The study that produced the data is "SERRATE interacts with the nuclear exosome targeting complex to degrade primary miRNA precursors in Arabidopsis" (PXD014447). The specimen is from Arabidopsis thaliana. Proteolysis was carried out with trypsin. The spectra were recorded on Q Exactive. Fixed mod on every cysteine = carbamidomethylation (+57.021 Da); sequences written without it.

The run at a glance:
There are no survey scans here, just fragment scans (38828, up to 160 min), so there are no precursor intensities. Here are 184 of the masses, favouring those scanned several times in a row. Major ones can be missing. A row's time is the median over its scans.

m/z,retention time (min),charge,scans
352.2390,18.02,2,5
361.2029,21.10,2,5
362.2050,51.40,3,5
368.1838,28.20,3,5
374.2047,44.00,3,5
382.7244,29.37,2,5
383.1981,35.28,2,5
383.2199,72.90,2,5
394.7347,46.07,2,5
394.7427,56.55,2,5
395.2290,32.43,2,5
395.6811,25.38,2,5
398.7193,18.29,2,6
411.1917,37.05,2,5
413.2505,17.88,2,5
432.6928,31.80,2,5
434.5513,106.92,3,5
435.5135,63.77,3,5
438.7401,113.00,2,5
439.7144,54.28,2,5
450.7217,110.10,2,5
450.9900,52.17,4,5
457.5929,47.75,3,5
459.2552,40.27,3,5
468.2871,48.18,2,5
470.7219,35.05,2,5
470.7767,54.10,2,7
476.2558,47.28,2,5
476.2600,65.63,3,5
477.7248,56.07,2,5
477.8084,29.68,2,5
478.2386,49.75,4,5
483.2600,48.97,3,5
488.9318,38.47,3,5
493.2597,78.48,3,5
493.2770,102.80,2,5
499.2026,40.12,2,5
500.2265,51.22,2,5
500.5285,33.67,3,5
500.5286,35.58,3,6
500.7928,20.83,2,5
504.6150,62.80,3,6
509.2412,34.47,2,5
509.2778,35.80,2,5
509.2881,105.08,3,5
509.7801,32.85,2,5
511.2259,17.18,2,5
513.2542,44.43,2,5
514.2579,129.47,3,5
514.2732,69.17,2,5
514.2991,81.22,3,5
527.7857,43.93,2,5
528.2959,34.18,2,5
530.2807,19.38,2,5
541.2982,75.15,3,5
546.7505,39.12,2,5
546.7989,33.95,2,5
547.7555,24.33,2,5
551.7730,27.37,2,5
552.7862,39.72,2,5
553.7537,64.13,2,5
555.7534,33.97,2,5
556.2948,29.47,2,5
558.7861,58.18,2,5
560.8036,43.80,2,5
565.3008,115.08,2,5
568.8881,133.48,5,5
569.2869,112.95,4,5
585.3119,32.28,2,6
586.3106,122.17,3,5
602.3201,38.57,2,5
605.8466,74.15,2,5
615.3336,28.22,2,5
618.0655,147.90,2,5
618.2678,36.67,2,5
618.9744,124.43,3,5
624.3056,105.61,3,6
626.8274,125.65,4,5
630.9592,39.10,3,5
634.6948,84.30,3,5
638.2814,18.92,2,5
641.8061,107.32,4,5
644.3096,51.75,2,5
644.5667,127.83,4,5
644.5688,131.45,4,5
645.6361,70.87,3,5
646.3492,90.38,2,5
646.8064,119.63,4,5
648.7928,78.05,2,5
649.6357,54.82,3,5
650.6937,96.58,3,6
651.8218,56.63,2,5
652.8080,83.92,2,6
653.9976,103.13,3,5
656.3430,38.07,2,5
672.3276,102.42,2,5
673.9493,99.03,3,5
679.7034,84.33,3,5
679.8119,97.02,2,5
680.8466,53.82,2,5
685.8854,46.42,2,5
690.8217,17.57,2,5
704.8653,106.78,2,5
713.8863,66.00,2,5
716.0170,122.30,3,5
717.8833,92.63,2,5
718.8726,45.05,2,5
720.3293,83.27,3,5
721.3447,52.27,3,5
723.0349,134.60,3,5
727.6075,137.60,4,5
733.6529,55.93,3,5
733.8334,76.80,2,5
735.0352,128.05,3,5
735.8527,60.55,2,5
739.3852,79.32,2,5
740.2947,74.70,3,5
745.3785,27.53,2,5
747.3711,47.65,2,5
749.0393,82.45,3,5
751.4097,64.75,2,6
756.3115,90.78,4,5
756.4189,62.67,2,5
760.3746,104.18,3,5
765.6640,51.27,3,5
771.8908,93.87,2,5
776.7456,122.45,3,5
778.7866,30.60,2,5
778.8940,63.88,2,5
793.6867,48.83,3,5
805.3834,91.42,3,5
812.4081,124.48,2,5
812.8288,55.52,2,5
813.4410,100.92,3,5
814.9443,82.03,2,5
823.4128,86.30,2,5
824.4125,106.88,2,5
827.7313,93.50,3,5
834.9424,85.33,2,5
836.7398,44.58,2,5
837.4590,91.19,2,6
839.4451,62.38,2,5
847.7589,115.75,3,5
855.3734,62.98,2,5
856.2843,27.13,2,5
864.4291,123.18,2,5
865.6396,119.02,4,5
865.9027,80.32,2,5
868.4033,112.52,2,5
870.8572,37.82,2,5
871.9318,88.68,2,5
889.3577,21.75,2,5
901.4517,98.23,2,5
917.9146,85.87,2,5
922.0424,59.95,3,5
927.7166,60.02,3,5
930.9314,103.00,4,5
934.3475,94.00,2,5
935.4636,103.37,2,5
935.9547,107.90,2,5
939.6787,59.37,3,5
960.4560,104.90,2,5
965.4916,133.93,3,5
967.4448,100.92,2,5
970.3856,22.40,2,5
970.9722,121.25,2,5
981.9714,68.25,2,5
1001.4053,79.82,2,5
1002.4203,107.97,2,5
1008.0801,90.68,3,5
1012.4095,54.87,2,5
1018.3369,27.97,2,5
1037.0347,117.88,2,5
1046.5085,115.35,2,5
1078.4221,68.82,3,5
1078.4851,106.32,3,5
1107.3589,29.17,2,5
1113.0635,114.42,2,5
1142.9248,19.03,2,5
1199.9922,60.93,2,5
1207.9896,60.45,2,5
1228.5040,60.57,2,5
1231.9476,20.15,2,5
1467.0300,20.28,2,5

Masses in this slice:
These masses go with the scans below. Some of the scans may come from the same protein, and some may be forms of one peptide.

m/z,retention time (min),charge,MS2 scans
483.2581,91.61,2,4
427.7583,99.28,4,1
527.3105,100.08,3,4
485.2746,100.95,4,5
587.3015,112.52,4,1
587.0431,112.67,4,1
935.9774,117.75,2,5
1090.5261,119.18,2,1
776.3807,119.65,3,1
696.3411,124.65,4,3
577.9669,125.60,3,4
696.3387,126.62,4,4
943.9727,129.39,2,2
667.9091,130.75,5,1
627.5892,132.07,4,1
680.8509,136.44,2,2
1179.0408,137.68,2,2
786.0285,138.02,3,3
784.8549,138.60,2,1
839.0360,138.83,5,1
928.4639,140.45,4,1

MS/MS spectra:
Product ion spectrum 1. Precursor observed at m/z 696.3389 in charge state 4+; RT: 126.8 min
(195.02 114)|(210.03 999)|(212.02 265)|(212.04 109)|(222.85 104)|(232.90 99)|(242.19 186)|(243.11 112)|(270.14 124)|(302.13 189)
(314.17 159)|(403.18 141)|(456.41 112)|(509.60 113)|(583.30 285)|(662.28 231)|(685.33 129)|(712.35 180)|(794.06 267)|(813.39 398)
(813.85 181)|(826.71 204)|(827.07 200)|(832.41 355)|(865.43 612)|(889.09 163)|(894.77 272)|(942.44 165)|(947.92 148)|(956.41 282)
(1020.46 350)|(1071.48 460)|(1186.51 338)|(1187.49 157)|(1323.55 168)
Identified fragments:
583.30,y4
712.35,y5 +E
813.39,y6 +T
942.44,y7 +E
1071.48,y8 +E
1186.51,y9 +D
1323.55,y10 +H
662.28,y10++
813.85,y13++ +MAT
956.41,y16++ +DGL
1020.46,y17++ +K
794.06,y20+++ +VLK
832.41,y21+++ +D
865.43,y22+++ +V
403.18,b4
270.14,b3-H2O
242.19,int(LK)
302.13,int(SVD)
314.17,int(VDV)
Best match: TSVDVLKKDGLMATHDEETENFFR
Est. probability: 99%
Lower-ranked matches: -

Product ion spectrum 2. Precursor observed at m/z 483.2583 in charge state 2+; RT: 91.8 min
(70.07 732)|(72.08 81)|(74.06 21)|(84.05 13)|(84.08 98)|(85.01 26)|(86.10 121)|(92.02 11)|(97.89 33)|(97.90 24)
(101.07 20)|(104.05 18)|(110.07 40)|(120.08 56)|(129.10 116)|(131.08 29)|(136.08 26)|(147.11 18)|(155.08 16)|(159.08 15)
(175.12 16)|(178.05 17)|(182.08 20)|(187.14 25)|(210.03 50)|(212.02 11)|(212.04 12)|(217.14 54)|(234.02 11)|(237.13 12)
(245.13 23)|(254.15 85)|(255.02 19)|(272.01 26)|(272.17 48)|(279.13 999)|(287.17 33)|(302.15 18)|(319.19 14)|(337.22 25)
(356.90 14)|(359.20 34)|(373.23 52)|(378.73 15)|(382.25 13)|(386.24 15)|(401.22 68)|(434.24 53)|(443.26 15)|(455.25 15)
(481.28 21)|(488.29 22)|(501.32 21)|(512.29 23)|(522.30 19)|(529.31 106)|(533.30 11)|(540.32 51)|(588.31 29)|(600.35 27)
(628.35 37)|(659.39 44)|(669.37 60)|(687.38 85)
Identified fragments:
182.08,y1 +Y
279.13,y2 +P
159.08,b2 +SA
287.17,b3 +K
434.24,b4 +F
588.31,b6 +PG
687.38,b7 +V
669.37,b7-H2O
131.08,a2
659.39,a7
155.08,int(PG)
245.13,int(FP)
254.15,int(PGV)
302.15,int(FPG)
373.23,int(KFP)
401.22,int(FPGV)
70.07,imm. P
72.08,imm. V
84.08,imm. K-NH3
120.08,imm. F
136.08,imm. Y
Best match: SAKFPGVPY
Est. probability: 98%
Lower-ranked matches: -

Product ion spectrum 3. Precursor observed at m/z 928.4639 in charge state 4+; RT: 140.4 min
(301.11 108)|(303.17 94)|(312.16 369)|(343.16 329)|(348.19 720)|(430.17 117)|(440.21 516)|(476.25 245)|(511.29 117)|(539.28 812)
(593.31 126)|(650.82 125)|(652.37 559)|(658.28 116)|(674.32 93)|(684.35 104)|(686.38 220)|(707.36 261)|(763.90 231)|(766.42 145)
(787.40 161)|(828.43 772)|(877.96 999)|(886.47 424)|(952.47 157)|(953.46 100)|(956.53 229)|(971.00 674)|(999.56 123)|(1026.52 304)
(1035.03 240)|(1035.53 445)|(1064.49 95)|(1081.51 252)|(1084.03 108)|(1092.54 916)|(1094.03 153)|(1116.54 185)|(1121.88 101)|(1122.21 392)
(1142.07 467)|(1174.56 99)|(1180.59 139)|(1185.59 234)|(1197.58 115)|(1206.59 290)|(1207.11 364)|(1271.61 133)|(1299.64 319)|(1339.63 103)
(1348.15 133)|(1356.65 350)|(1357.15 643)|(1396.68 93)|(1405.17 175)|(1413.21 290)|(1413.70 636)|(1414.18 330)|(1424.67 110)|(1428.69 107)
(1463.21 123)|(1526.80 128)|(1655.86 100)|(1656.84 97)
Identified fragments:
476.25,y5
686.38,y7 +PI
956.53,y9 +RN
1185.59,y11 +ND
593.31,y11++
650.82,y12++ +D
1413.70,y13 +L
707.36,y13++
1526.80,y14 +I
763.90,y14++
1655.86,y15 +E
828.43,y15++
877.96,y16++ +V
971.00,y17++ +W
1035.03,y18++ +Q
1092.54,y19++ +D
1142.07,y20++ +V
1206.59,y21++ +E
1356.65,y24++ +NGE
1413.21,y25++ +I
1121.88,y30+++
348.19,b3 +AYI
787.40,b7
886.47,b8 +V
999.56,b9 +I
1299.64,b12 +NGE
1428.69,b13 +E
1396.68,y13-NH3
1026.52,y18-NH3++
1084.03,y19-NH3++
1197.58,y21-H2O++
1348.15,y24-NH3++
301.11,int(NGE)
312.16,int(PVD)
343.16,int(VDQ)
440.21,int(PVDQ)
539.28,int(PVDQV)
652.37,int(PVDQVI)
1035.53,y18++ 13C
1357.15,y24++ 13C
Best match: AYIPVDQVINGEEVDQWVEILDNDRNPIQGGSK
Est. probability: 99%
Lower-ranked matches: -

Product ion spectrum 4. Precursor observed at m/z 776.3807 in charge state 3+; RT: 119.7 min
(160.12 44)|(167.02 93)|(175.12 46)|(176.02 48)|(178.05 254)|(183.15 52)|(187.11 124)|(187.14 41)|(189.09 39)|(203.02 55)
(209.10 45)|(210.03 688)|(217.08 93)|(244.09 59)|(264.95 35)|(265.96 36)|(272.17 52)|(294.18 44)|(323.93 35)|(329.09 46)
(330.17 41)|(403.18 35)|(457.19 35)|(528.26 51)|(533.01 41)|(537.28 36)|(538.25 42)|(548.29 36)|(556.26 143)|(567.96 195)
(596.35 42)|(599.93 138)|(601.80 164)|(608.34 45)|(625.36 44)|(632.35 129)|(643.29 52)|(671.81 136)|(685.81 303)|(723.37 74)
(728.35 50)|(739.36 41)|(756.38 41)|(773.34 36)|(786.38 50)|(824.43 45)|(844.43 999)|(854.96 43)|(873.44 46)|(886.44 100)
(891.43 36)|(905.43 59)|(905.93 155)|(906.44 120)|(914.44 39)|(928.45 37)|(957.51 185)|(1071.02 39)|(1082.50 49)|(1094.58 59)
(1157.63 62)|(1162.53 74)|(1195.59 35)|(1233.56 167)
Identified fragments:
175.12,y1 +R
272.17,y2 +P
632.35,y5 +NFV
844.43,y7 +PD
957.51,y8 +I
1094.58,y9 +H
786.38,y13++
886.44,y15++ +SL
329.09,b3 +[Gln->pyro-Glu]-QGC
457.19,b4 +K
556.26,b5 +V
643.29,b6 +S
756.38,b7 +L
1162.53,b10 +YQD
1233.56,b11 +A
685.81,b12++ +H
538.25,b5-H2O
528.26,a5
187.11,int(VS)
209.10,int(AH)
244.09,int(QD)
Best match: [Gln->pyro-Glu]-QGCKVSLYQDAHIPDNFVPR
Est. probability: 99%
Lower-ranked matches: -

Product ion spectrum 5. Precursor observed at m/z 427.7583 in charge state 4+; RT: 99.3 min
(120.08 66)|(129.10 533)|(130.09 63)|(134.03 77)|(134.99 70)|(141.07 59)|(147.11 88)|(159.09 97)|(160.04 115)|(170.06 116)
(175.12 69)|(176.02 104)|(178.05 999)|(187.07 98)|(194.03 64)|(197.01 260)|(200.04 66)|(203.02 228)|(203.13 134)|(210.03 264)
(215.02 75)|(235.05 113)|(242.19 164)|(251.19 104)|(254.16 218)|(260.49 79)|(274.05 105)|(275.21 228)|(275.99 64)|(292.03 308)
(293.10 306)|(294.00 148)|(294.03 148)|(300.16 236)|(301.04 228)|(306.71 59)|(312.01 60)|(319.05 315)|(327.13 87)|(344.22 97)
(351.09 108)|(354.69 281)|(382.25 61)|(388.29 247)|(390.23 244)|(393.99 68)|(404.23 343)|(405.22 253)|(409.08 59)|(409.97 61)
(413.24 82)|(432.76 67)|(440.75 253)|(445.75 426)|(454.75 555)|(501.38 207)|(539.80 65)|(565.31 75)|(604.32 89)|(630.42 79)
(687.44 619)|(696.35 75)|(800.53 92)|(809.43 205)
Identified fragments:
147.11,y1 +K
275.21,y2 +K
388.29,y3 +L
501.38,y4 +L
251.19,y4++
630.42,y5 +E
687.44,y6 +G
344.22,y6++
800.53,y7 +I
254.16,b2 +RP
382.25,b3 +K
354.69,b7++
404.23,b8++ +V
454.75,b9++ +T
539.80,b11++ +IG
604.32,b12++ +E
129.10,y1-H2O
130.09,y1-NH3
306.71,y5-H2O++
445.75,b9-H2O++
300.16,int(IGE)
327.13,int(PGGD)
413.24,int(IGEL)
Best match: RPKPGGDVTIGELLKK
Est. probability: 99%
Lower-ranked matches: -

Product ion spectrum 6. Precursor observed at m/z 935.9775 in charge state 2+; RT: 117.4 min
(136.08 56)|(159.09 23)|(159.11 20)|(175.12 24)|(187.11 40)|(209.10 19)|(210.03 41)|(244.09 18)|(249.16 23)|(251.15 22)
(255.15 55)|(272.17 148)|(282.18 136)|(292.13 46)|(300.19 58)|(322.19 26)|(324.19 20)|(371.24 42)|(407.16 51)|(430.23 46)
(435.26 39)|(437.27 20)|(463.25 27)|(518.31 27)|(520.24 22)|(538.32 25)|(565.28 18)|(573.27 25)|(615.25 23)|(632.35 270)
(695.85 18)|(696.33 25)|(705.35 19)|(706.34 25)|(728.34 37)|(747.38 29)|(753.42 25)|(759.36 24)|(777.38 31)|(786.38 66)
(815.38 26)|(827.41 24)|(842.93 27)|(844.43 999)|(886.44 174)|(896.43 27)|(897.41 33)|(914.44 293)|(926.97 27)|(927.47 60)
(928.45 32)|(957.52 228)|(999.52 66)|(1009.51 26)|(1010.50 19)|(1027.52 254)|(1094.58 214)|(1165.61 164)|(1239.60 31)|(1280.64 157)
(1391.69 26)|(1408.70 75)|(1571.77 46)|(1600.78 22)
Relative to scan 4, this peptide measures about 456.18 Da lighter. Recurring here: that scan's y1, y2, y5, y7, y8, y9, y13++ and y15++. Shifted by that mass: that scan's b6 to 187.11 (b2 here), b7 to 300.19 (b3 here), b10 to 706.34 (b6 here), b11 to 777.38 (b7 here).
Identified fragments:
175.12,y1 +R
272.17,y2 +P
371.24,y3 +V
518.31,y4 +F
632.35,y5 +N
747.38,y6 +D
844.43,y7 +P
957.52,y8 +I
1094.58,y9 +H
1165.61,y10 +A
1280.64,y11 +D
1408.70,y12 +Q
1571.77,y13 +Y
786.38,y13++
842.93,y14++ +L
886.44,y15++ +S
187.11,b2 +VS
300.19,b3 +L
463.25,b4 +Y
706.34,b6 +QD
777.38,b7 +A
914.44,b8 +H
1027.52,b9 +I
1239.60,b11 +PD
255.15,y2-NH3
827.41,y7-NH3
695.85,y12-H2O++
696.33,y12-NH3++
282.18,b3-H2O
759.36,b7-H2O
896.43,b8-H2O
897.41,b8-NH3
1009.51,b9-H2O
1010.50,b9-NH3
159.11,a2
435.26,a4
999.52,a9
926.97,parent-H2O++
927.47,parent-NH3++
209.10,int(AH)
244.09,int(QD)
251.15,int(HI)
292.13,int(YQ)
322.19,int(AHI)
407.16,int(YQD)
520.24,int(LYQD)
573.27,int(PDNFV)
136.08,imm. Y
Best match: VSLYQDAHIPDNFVPR
Est. probability: 99%
Lower-ranked matches: -

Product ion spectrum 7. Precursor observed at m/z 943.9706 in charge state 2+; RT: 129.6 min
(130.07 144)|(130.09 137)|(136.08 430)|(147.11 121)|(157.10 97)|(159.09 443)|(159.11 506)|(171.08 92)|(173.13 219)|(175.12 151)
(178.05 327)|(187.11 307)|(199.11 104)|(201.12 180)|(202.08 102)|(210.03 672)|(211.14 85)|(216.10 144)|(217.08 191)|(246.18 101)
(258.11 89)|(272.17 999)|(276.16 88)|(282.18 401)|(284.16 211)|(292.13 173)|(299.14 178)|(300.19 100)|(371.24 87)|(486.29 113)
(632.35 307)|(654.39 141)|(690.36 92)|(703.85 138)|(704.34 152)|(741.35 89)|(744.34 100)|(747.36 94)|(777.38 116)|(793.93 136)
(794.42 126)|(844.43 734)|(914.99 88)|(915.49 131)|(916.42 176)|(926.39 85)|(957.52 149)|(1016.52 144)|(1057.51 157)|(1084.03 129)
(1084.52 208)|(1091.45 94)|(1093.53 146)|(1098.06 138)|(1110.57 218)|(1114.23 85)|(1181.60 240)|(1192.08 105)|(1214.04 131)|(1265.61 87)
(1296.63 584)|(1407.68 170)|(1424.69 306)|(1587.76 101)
Against scan 6, the neutral mass is about 15.99 Da heavier. Shared peaks include that scan's b3, b7, y1, y2, y3, y5, y7 and y8. Moved by the same mass: that scan's y9 to 1110.57, y10 to 1181.60, y11 to 1296.63, y12 to 1424.69, y13 to 1587.76.
Identified fragments:
175.12,y1 +R
272.17,y2 +P
371.24,y3 +V
632.35,y5 +NF
844.43,y7 +PD
957.52,y8 +I
1110.57,y9 +H[Oxidation]
1181.60,y10 +A
1296.63,y11 +D
1424.69,y12 +Q
1587.76,y13 +Y
187.11,b2 +VS
300.19,b3 +L
777.38,b7
1093.53,y9-NH3
1407.68,y12-NH3
703.85,y12-H2O++
704.34,y12-NH3++
282.18,b3-H2O
159.11,a2
173.13,int(SL-CO)
201.12,int(SL)
211.14,int(IP)
292.13,int(YQ)
136.08,imm. Y
Best match: VSLYQDAH[Oxidation]IPDNFVPR
Est. probability: 90%
Lower-ranked matches: -

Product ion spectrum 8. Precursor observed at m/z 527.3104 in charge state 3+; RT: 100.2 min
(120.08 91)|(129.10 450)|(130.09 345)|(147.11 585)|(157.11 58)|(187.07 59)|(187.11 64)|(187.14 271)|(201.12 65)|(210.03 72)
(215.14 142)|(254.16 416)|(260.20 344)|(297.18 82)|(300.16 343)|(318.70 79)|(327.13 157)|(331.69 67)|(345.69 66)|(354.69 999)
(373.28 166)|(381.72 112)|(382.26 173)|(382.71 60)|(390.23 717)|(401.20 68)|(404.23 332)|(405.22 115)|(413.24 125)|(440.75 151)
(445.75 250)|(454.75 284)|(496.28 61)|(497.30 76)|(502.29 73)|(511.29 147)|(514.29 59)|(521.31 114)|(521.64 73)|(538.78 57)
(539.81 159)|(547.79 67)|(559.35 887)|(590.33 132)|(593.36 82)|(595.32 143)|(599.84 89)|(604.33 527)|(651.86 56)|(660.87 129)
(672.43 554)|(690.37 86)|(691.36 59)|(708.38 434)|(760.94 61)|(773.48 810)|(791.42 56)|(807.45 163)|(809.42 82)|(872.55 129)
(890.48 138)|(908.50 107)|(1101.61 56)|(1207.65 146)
Compared with scan 5, this peptide measures about 128.09 Da lighter. The peaks in common include that scan's b2, b3, b7++, b8++, b9++, b11++, b12++ and y1. Moved by the same mass, divided by the ion's charge: scan 5's y3 to 260.20 (y2 here), y4 to 373.28 (y3 here), y4++ to 187.14 (y3++ here), y6 to 559.35 (y5 here), y7 to 672.43 (y6 here).
Identified fragments:
147.11,y1 +K
260.20,y2 +L
373.28,y3 +L
187.14,y3++
559.35,y5 +GE
672.43,y6 +I
773.48,y7 +T
872.55,y8 +V
1101.61,y11 +GGD
599.84,y12++ +P
254.16,b2 +RP
382.26,b3 +K
593.36,b6 +PGG
297.18,b6++
708.38,b7 +D
354.69,b7++
807.45,b8 +V
404.23,b8++
908.50,b9 +T
454.75,b9++
511.29,b10++ +I
539.81,b11++ +G
1207.65,b12 +E
604.33,b12++
660.87,b13++ +L
129.10,y1-H2O
130.09,y1-NH3
514.29,y10-NH3++
690.37,b7-H2O
345.69,b7-H2O++
890.48,b9-H2O
445.75,b9-H2O++
502.29,b10-H2O++
595.32,b12-H2O++
651.86,b13-H2O++
521.31,parent-H2O+++
521.64,parent-NH3+++
187.07,int(GE)
201.12,int(VT)
215.14,int(TI)
300.16,int(IGE)
327.13,int(PGGD)
401.20,int(TIGE)
413.24,int(IGEL)
Best match: RPKPGGDVTIGELLK
Est. probability: 99%
Lower-ranked matches: -

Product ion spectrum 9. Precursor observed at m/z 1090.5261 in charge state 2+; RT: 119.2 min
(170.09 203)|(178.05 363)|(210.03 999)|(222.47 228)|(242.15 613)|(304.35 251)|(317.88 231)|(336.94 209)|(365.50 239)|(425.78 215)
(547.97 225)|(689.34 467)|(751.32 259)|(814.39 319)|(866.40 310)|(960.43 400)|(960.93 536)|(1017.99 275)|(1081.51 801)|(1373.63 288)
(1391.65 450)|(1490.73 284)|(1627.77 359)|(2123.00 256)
Identified fragments:
1391.65,y11
1490.73,y12 +V
1627.77,y13 +H
814.39,y13++
242.15,b2 +LQ
689.34,b5 +YFH
866.40,b13++
960.43,b15++ +MG
1373.63,y11-H2O
960.93,y15-NH3++
1081.51,parent-NH3++
Best match: LQYFHVEEDRNWNMGIK at M+1
Est. probability: 90%
Lower-ranked matches: -

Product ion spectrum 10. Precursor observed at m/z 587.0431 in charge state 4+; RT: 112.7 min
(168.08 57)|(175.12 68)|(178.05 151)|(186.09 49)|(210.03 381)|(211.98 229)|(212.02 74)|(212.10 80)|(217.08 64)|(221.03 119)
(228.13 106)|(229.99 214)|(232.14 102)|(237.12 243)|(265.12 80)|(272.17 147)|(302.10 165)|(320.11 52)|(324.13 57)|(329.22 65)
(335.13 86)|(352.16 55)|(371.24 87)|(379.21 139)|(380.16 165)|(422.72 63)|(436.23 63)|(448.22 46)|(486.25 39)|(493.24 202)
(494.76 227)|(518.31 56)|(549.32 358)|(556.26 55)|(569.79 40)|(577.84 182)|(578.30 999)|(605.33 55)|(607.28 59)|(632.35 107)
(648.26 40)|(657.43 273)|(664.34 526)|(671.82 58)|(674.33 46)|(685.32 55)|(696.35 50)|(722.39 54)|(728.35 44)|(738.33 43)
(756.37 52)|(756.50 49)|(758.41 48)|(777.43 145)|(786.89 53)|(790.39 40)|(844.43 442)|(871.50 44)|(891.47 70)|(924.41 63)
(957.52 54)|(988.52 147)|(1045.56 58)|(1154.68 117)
Identified fragments:
175.12,y1 +R
272.17,y2 +P
371.24,y3 +V
518.31,y4 +F
632.35,y5 +N
844.43,y7 +PD
422.72,y7++
957.52,y8 +I
186.09,b2 +QG
168.08,b2-H2O
556.26,b5-NH3
756.37,b7-NH3
685.32,b12-H2O++
790.39,b14-H2O++
Best match: QGCKVSLYQDAHIPDNFVPR at M+1
Est. probability: 85%
Lower-ranked matches: -

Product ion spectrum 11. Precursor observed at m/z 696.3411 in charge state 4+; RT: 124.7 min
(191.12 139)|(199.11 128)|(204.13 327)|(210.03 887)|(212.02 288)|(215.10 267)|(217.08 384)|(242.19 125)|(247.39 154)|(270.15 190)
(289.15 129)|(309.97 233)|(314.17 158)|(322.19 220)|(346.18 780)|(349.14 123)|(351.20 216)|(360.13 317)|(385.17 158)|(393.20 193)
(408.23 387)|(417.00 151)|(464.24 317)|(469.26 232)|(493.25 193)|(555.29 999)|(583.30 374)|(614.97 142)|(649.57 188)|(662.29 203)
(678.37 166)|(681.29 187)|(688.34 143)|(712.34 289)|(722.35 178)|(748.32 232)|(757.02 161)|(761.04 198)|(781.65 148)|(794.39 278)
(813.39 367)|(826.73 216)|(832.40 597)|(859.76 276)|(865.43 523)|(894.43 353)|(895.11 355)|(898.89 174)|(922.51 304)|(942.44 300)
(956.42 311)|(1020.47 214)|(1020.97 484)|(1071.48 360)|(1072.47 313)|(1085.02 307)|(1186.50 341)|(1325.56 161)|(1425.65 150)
The same precursor as scan 1, but 2 min earlier. Recurring here: that scan's y7, y8, y9, y10++, y16++, y17++, y21+++ and y22+++.
Identified fragments:
322.19,y2 +FR
469.26,y3 +F
583.30,y4 +N
712.34,y5 +E
813.39,y6 +T
942.44,y7 +E
1071.48,y8 +E
1186.50,y9 +D
662.29,y10++ +H
748.32,y12++ +AT
898.89,y15++ +GLM
956.42,y16++ +D
1020.47,y17++ +K
761.04,y19+++ +LK
832.40,y21+++ +DV
865.43,y22+++ +V
894.43,y23+++ +S
270.15,b3-H2O
385.17,b4-H2O
314.17,int(VDV)
1020.97,y17++ 13C
Best match: TSVDVLKKDGLMATHDEETENFFR
Est. probability: 99%
Lower-ranked matches: -

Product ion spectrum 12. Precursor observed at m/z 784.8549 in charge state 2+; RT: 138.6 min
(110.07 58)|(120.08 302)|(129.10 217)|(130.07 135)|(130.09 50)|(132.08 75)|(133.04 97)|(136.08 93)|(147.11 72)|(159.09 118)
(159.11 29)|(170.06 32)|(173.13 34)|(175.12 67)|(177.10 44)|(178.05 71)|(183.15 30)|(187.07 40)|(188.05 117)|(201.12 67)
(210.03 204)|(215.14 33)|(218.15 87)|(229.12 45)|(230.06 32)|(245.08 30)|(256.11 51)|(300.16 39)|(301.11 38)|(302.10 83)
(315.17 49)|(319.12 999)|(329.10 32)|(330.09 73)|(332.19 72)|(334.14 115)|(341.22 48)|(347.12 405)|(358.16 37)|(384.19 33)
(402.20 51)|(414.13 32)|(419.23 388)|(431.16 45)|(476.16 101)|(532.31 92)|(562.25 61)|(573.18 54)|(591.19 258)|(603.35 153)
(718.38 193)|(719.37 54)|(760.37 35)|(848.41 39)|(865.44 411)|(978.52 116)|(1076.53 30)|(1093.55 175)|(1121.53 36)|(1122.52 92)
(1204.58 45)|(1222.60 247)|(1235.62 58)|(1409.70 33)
Identified fragments:
147.11,y1 +K
218.15,y2 +A
332.19,y3 +N
419.23,y4 +S
532.31,y5 +I
603.35,y6 +A
718.38,y7 +D
865.44,y8 +F
978.52,y9 +I
1093.55,y10 +D
1222.60,y11 +E
347.12,b2 +CW
476.16,b3 +E
591.19,b4 +D
129.10,y1-H2O
130.09,y1-NH3
201.12,y2-NH3
315.17,y3-NH3
402.20,y4-NH3
848.41,y8-NH3
1076.53,y10-NH3
1204.58,y11-H2O
329.10,b2-H2O
573.18,b4-H2O
133.04,a1
319.12,a2
187.07,int(DA)
229.12,int(DI)
245.08,int(ED)
300.16,int(DAI)
334.14,int(FDA)
358.16,int(EDI)
431.16,int(WED)
120.08,imm. F
159.09,imm. W
Best match: CWEDIFDAISNAK
Est. probability: 99%
Lower-ranked matches: -

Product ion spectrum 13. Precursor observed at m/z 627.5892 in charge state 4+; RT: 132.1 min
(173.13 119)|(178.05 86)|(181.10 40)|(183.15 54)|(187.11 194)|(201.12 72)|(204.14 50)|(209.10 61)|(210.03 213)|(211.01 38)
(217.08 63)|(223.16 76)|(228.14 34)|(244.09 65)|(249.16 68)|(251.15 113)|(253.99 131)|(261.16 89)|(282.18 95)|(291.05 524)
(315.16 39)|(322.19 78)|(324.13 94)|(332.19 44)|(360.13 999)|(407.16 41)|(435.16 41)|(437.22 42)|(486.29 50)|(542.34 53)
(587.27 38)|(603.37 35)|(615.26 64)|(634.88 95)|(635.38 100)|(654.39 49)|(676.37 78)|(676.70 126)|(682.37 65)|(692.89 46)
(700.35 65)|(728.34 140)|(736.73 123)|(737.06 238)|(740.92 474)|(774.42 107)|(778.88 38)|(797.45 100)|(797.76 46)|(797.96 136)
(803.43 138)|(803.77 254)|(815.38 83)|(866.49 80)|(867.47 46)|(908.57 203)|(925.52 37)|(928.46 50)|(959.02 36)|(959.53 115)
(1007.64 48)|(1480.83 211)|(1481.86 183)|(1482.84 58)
Against scan 6, the neutral mass is about 636.39 Da heavier. Shared peaks include that scan's b2. Shifted by that mass: scan 6's y2 to 908.57 (y9 here), y3 to 1007.64 (y10 here), y7 to 1480.83 (y14 here).
Identified fragments:
204.14,y2 +GK
261.16,y3 +G
332.19,y4 +A
542.34,y6 +PL
908.57,y9 +PRI
1007.64,y10 +V
634.88,y12++ +NF
1480.83,y14 +PD
740.92,y14++
797.45,y15++ +I
959.02,y18++ +DAH
682.37,y19+++ +Q
736.73,y20+++ +Y
774.42,y21+++ +L
803.43,y22+++ +S
187.11,b2 +VS
315.16,y4-NH3
282.18,b3-H2O
322.19,int(AHI)
324.13,int(DAH)
407.16,int(YQD)
437.22,int(DAHI)
635.38,y12++ 13C
737.06,y20+++ 13C
797.96,y15++ 13C
803.77,y22+++ 13C
Best match: VSLYQDAHIPDNFVPRIPLAGGK
Est. probability: 99%
Lower-ranked matches: -

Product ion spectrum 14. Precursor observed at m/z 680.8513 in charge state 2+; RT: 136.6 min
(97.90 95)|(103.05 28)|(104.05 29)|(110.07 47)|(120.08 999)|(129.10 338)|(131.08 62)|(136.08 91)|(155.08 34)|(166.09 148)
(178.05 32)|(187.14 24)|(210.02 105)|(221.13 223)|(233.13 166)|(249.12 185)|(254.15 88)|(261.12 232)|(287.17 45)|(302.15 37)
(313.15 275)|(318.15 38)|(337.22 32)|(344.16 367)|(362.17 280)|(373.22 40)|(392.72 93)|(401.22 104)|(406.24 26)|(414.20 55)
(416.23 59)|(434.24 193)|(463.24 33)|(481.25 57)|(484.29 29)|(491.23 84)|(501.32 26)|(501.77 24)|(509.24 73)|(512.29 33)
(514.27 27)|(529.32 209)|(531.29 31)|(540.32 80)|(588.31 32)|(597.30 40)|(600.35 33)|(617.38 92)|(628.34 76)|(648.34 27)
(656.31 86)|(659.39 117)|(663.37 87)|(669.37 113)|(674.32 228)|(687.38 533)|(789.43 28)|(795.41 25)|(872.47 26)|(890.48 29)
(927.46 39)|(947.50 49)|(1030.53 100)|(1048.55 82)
Compared with scan 2, this peptide measures about 395.19 Da heavier. The peaks in common include that scan's b3, b4, b6 and b7. Moved by the same mass: that scan's y2 to 674.32 (y5 here).
Identified fragments:
166.09,y1 +F
313.15,y2 +F
414.20,y3 +T
674.32,y5 +PY
927.46,y8 +PGV
287.17,b3 +SAK
434.24,b4 +F
531.29,b5 +P
588.31,b6 +G
687.38,b7 +V
392.72,b8++ +P
947.50,b9 +Y
1048.55,b10 +T
656.31,y5-H2O
416.23,b4-H2O
514.27,b5-NH3
669.37,b7-H2O
1030.53,b10-H2O
131.08,a2
406.24,a4
659.39,a7
155.08,int(PG)
221.13,int(TF-CO)
233.13,int(PY-CO)
249.12,int(TF)
254.15,int(PGV)
261.12,int(PY)
302.15,int(FPG)
344.16,int(PYT-H2O)
362.17,int(PYT)
373.22,int(KFP)
401.22,int(FPGV)
509.24,int(PYTF)
120.08,imm. F
136.08,imm. Y
Best match: SAKFPGVPYTFF
Est. probability: 99%
Lower-ranked matches: -

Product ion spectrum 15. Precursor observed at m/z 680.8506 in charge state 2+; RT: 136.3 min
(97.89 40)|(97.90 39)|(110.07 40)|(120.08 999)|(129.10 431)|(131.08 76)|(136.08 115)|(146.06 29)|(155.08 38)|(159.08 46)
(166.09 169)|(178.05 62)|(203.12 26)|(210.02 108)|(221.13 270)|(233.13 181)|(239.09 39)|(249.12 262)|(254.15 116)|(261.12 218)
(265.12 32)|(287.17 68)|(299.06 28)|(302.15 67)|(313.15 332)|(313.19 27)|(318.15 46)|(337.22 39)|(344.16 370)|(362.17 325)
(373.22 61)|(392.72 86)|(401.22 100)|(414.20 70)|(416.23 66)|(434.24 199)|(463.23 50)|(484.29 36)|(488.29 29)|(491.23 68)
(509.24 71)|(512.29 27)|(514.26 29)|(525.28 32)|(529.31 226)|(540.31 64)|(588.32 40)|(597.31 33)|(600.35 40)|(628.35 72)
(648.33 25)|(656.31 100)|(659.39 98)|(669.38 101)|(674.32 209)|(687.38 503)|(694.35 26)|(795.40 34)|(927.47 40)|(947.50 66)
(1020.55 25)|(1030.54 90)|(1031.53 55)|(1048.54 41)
The same precursor as scan 14 and at about the same time. Recurring here: that scan's b8++, b9, b10, y1, y2, y3, y5 and y8.
Identified fragments:
166.09,y1 +F
313.15,y2 +F
414.20,y3 +T
674.32,y5 +PY
927.47,y8 +PGV
159.08,b2 +SA
287.17,b3 +K
434.24,b4 +F
588.32,b6 +PG
687.38,b7 +V
392.72,b8++ +P
947.50,b9 +Y
1048.54,b10 +T
656.31,y5-H2O
416.23,b4-H2O
669.38,b7-H2O
1030.54,b10-H2O
1031.53,b10-NH3
131.08,a2
659.39,a7
1020.55,a10
155.08,int(PG)
221.13,int(TF-CO)
233.13,int(PY-CO)
249.12,int(TF)
254.15,int(PGV)
261.12,int(PY)
265.12,int(YT)
302.15,int(FPG)
344.16,int(PYT-H2O)
362.17,int(PYT)
373.22,int(KFP)
401.22,int(FPGV)
509.24,int(PYTF)
120.08,imm. F
136.08,imm. Y
Best match: SAKFPGVPYTFF
Est. probability: 99%
Lower-ranked matches: -

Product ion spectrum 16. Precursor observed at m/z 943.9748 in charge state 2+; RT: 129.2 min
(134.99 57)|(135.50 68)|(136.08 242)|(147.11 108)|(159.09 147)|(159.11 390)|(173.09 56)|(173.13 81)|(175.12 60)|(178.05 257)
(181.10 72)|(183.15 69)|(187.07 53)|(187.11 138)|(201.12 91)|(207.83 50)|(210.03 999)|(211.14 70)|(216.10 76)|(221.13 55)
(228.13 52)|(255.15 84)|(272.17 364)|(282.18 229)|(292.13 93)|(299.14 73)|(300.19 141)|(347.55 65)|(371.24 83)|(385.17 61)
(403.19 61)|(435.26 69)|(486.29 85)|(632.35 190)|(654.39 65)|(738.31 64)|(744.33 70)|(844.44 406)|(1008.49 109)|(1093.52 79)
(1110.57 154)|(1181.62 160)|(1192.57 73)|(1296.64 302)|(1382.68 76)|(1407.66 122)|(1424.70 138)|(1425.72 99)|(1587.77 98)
Same precursor as scan 7 and at about the same time. Shared peaks include that scan's y3, y5, y7, y9, y10, y11, y12 and y13.
Identified fragments:
175.12,y1 +R
272.17,y2 +P
371.24,y3 +V
632.35,y5 +NF
844.44,y7 +PD
1110.57,y9 +H[Oxidation]I
1181.62,y10 +A
1296.64,y11 +D
1424.70,y12 +Q
1587.77,y13 +Y
187.11,b2 +VS
300.19,b3 +L
255.15,y2-NH3
1407.66,y12-NH3
282.18,b3-H2O
159.11,a2
173.13,int(SL-CO)
183.15,int(IP-CO)
187.07,int(DA)
201.12,int(SL)
211.14,int(IP)
292.13,int(YQ)
136.08,imm. Y
Best match: VSLYQDAH[Oxidation]IPDNFVPR
Est. probability: 75%
Lower-ranked matches: -

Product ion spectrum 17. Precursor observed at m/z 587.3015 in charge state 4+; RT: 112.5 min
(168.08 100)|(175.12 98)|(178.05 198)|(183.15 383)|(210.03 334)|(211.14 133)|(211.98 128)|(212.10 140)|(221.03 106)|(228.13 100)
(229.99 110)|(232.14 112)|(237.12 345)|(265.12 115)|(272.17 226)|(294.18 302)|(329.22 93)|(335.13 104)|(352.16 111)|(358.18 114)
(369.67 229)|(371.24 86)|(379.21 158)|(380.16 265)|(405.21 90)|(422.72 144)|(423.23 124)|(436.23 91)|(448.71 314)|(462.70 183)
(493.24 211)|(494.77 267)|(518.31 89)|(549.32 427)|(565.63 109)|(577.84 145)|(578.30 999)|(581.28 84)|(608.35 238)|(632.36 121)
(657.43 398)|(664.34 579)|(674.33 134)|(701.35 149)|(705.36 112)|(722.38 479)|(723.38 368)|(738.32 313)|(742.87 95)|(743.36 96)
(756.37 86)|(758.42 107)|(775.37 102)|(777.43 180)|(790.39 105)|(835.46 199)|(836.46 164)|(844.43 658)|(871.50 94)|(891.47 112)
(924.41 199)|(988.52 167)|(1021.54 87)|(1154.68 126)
Identified fragments:
175.12,y1 +R
272.17,y2 +P
371.24,y3 +V
518.31,y4 +F
632.36,y5 +N
844.43,y7 +PD
422.72,y7++
168.08,b2-H2O
756.37,b7-NH3
790.39,b14-H2O++
Best match: QGCKVSLYQDAHIPDNFVPR at M+2
Est. probability: 80%
Lower-ranked matches: -

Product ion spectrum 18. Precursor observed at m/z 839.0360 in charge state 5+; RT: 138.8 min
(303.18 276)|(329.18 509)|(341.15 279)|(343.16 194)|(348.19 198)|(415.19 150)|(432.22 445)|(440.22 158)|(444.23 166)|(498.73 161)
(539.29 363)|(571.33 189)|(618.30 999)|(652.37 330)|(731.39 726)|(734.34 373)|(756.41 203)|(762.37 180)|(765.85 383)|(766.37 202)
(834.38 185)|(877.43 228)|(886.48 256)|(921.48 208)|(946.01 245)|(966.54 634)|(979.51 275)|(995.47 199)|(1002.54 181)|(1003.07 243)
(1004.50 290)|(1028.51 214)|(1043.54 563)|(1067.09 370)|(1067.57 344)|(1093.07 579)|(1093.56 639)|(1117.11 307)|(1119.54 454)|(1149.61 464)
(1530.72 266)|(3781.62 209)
Identified fragments:
946.01,y17++
1002.54,y18++ +I
1067.09,y19++ +E
348.19,b3 +AYI
886.48,b8
Best match: AYIPVDQVINGEEVDQWVEILDNDRNPIQGGSKIHVK at M+3
Est. probability: 55%
Lower-ranked matches: -

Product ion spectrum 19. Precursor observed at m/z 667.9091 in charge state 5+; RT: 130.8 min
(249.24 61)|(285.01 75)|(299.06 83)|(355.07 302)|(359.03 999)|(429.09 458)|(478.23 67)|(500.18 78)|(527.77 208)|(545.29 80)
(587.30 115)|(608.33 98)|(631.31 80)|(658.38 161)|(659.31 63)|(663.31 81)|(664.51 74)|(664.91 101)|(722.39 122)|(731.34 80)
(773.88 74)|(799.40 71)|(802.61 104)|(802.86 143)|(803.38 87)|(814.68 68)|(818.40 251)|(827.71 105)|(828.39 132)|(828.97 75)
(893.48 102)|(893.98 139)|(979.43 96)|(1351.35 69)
Identified fragments:
658.38,y5
818.40,y6 +C
478.23,y7++ +H
527.77,y8++ +V
827.71,y20+++
545.29,b5
Best match: KDGLMATHDEETENFFRGSDVHCILCPR at M+1
Est. probability: 60%
Lower-ranked matches: -

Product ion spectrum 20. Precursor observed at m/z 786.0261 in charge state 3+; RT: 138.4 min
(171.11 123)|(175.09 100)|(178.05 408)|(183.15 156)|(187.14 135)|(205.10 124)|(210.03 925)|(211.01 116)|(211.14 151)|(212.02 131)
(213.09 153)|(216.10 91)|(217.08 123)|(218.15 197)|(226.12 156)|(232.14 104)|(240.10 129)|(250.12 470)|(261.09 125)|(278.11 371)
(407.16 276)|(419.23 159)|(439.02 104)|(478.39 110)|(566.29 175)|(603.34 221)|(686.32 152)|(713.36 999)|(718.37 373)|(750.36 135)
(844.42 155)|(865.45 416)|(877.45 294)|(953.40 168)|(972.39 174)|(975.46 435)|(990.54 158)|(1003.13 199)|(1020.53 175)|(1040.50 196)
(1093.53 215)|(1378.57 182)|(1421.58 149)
Against scan 12, the neutral mass is about 787.36 Da heavier. The peaks in common include scan 12's y2, y4, y6, y7, y8 and y10. Moved by the same mass: that scan's b4 to 1378.57 (b10 here).
Identified fragments:
218.15,y2 +AK
419.23,y4 +SN
603.34,y6 +AI
718.37,y7 +D
865.45,y8 +F
1093.53,y10 +DI
975.46,y16++
278.11,b2 +NY
407.16,b3 +E
1378.57,b10
261.09,b2-NH3
250.12,a2
Best match: NYEPQRCWEDIFDAISNAK
Est. probability: 99%
Lower-ranked matches: -

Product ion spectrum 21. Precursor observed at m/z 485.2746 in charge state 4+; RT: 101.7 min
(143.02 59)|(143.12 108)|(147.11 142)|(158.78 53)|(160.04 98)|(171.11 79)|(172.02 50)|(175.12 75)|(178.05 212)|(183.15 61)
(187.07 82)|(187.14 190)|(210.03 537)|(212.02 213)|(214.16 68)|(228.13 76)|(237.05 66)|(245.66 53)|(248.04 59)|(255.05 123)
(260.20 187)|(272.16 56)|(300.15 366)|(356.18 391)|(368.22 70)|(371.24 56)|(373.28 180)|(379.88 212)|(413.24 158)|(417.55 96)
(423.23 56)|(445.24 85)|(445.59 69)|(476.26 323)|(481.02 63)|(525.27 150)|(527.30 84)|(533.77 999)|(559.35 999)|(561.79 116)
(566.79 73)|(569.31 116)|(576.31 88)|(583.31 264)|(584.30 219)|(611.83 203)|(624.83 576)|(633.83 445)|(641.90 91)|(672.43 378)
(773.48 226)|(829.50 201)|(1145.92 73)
Relative to scan 8, the neutral mass is about 358.16 Da heavier. Recurring here: scan 8's y1, y2, y3, y3++, y5, y6 and y7. Shifted by that mass, divided by the ion's charge: that scan's b6++ to 476.26 (b9++ here), b7++ to 533.77 (b10++ here), b8++ to 583.31 (b11++ here), b9++ to 633.83 (b12++ here).
Identified fragments:
147.11,y1 +K
260.20,y2 +L
373.28,y3 +L
187.14,y3++
559.35,y5 +GE
672.43,y6 +I
773.48,y7 +T
476.26,b9++
533.77,b10++ +D
356.18,b10+++
583.31,b11++ +V
633.83,b12++ +T
525.27,b10-NH3++
624.83,b12-H2O++
481.02,parent-NH3++++
143.12,int(IG-CO)
171.11,int(IG)
187.07,int(GE)
272.16,int(TIG)
300.15,int(IGE)
413.24,int(IGEL)
Best match: DSRRPKPGGDVTIGELLK
Est. probability: 99%
Lower-ranked matches: -

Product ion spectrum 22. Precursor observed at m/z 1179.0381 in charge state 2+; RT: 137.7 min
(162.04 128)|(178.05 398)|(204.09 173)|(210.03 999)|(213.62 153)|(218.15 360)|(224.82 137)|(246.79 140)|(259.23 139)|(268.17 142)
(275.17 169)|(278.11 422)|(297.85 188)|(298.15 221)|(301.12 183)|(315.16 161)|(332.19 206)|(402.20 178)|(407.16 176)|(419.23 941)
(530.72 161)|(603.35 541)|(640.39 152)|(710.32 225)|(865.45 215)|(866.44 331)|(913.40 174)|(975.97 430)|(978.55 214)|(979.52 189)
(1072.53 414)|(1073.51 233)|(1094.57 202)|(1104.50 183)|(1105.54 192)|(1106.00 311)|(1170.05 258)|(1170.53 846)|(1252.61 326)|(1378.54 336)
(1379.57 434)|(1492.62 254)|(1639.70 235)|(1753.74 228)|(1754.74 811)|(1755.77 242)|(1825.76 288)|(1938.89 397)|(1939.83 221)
Relative to scan 20, the neutral mass is about 1.01 Da heavier. Shared peaks include that scan's b2, b3, y2, y4, y6 and y8. Moved by the same mass, divided by the ion's charge: scan 20's y16++ to 975.97.
Identified fragments:
218.15,y2 +AK
332.19,y3 +N
419.23,y4 +S
603.35,y6 +AI
865.45,y8 +FD
978.55,y9 +I
975.97,y16++
278.11,b2 +NY
407.16,b3 +E
1492.62,b11
1639.70,b12 +F
1754.74,b13 +D
1825.76,b14 +A
1106.00,b18++
315.16,y3-NH3
402.20,y4-NH3
1170.05,parent-H2O++
1170.53,parent-NH3++
Best match: NYEPQ[Deamidated]RCWEDIFDAISNAK
Est. probability: 80%
Lower-ranked matches: NYEPQRCWEDIFDAISNAK at M+1 (5%)

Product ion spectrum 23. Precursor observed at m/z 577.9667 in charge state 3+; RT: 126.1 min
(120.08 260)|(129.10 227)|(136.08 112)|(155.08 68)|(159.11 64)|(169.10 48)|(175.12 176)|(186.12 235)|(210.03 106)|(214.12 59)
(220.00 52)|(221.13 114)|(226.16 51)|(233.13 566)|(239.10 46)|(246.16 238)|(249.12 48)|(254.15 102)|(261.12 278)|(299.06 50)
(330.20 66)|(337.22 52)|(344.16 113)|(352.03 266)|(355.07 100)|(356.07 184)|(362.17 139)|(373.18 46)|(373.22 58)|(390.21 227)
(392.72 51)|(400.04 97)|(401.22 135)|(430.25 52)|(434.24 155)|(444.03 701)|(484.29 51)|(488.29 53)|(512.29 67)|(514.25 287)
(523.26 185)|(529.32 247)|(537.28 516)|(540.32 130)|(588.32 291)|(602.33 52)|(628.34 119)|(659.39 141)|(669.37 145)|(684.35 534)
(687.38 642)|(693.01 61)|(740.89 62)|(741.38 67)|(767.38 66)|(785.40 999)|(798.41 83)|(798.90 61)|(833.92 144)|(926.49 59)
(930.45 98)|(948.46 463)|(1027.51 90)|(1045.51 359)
Relative to scan 14, this peptide measures about 371.19 Da heavier. The peaks in common include scan 14's b4, b6, b7 and b8++. Moved by the same mass: scan 14's y1 to 537.28 (y4 here), y2 to 684.35 (y5 here), y3 to 785.40 (y6 here), y5 to 1045.51 (y8 here).
Identified fragments:
175.12,y1 +R
390.21,y3 +SQ
537.28,y4 +F
684.35,y5 +F
785.40,y6 +T
948.46,y7 +Y
1045.51,y8 +P
523.26,y8++
434.24,b4
588.32,b6 +PG
687.38,b7 +V
392.72,b8++ +P
373.18,y3-NH3
767.38,y6-H2O
1027.51,y8-H2O
514.25,y8-H2O++
669.37,b7-H2O
659.39,a7
155.08,int(PG)
221.13,int(TF-CO)
233.13,int(PY-CO)
249.12,int(TF)
254.15,int(PGV)
261.12,int(PY)
344.16,int(PYT-H2O)
362.17,int(PYT)
373.22,int(KFP)
401.22,int(FPGV)
430.25,int(KFPG)
120.08,imm. F
136.08,imm. Y
Best match: SAKFPGVPYTFFSQR
Est. probability: 99%
Lower-ranked matches: -

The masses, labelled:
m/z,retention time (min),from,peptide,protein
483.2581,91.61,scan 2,SAKFPGVPY,PLDALPHA1 (or a close relative)
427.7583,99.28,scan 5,RPKPGGDVTIGELLKK,PLDALPHA1
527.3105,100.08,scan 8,RPKPGGDVTIGELLK,PLDALPHA1
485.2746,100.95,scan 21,DSRRPKPGGDVTIGELLK,PLDALPHA1
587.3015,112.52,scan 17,QGCKVSLYQDAHIPDNFVPR at M+2 (uncertain),"PLDALPHA1, if the peptide is right"
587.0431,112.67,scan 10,QGCKVSLYQDAHIPDNFVPR at M+1,PLDALPHA1
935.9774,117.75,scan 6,VSLYQDAHIPDNFVPR,PLDALPHA1
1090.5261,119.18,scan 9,LQYFHVEEDRNWNMGIK at M+1,PLDALPHA1
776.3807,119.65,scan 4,[Gln->pyro-Glu]-QGCKVSLYQDAHIPDNFVPR,PLDALPHA1
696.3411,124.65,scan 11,TSVDVLKKDGLMATHDEETENFFR,PLDALPHA1
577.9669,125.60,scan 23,SAKFPGVPYTFFSQR,PLDALPHA1 (or a close relative)
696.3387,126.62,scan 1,TSVDVLKKDGLMATHDEETENFFR,PLDALPHA1
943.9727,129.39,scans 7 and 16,VSLYQDAH[Oxidation]IPDNFVPR,PLDALPHA1
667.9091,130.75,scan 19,KDGLMATHDEETENFFRGSDVHCILCPR at M+1 (uncertain),"PLDALPHA1, if the peptide is right"
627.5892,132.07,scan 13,VSLYQDAHIPDNFVPRIPLAGGK,PLDALPHA1
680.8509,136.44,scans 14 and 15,SAKFPGVPYTFF,PLDALPHA1 (or a close relative)
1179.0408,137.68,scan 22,NYEPQ[Deamidated]RCWEDIFDAISNAK (uncertain),PLDALPHA1
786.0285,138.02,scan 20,NYEPQRCWEDIFDAISNAK,PLDALPHA1
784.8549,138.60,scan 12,CWEDIFDAISNAK,PLDALPHA1
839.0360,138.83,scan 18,AYIPVDQVINGEEVDQWVEILDNDRNPIQGGSKIHVK at M+3 (uncertain),"PLDALPHA1, if the peptide is right"
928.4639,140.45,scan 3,AYIPVDQVINGEEVDQWVEILDNDRNPIQGGSK,PLDALPHA1

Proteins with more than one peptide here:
- Scans 1, 2, 3, 4, 5, 6, 7, 8, 9, 10, 11, 12, 13, 14, 15, 20, 21, 22 and 23: 14 peptides of Phospholipase D alpha 1 (PLDALPHA1, Q38882). These scans cover residues 109-141, 146-223, 242-260 and 277-300 of its 810 residues. 3 of the peptides could also come from a close relative. Scans 16, 17, 18 and 19 may belong here too.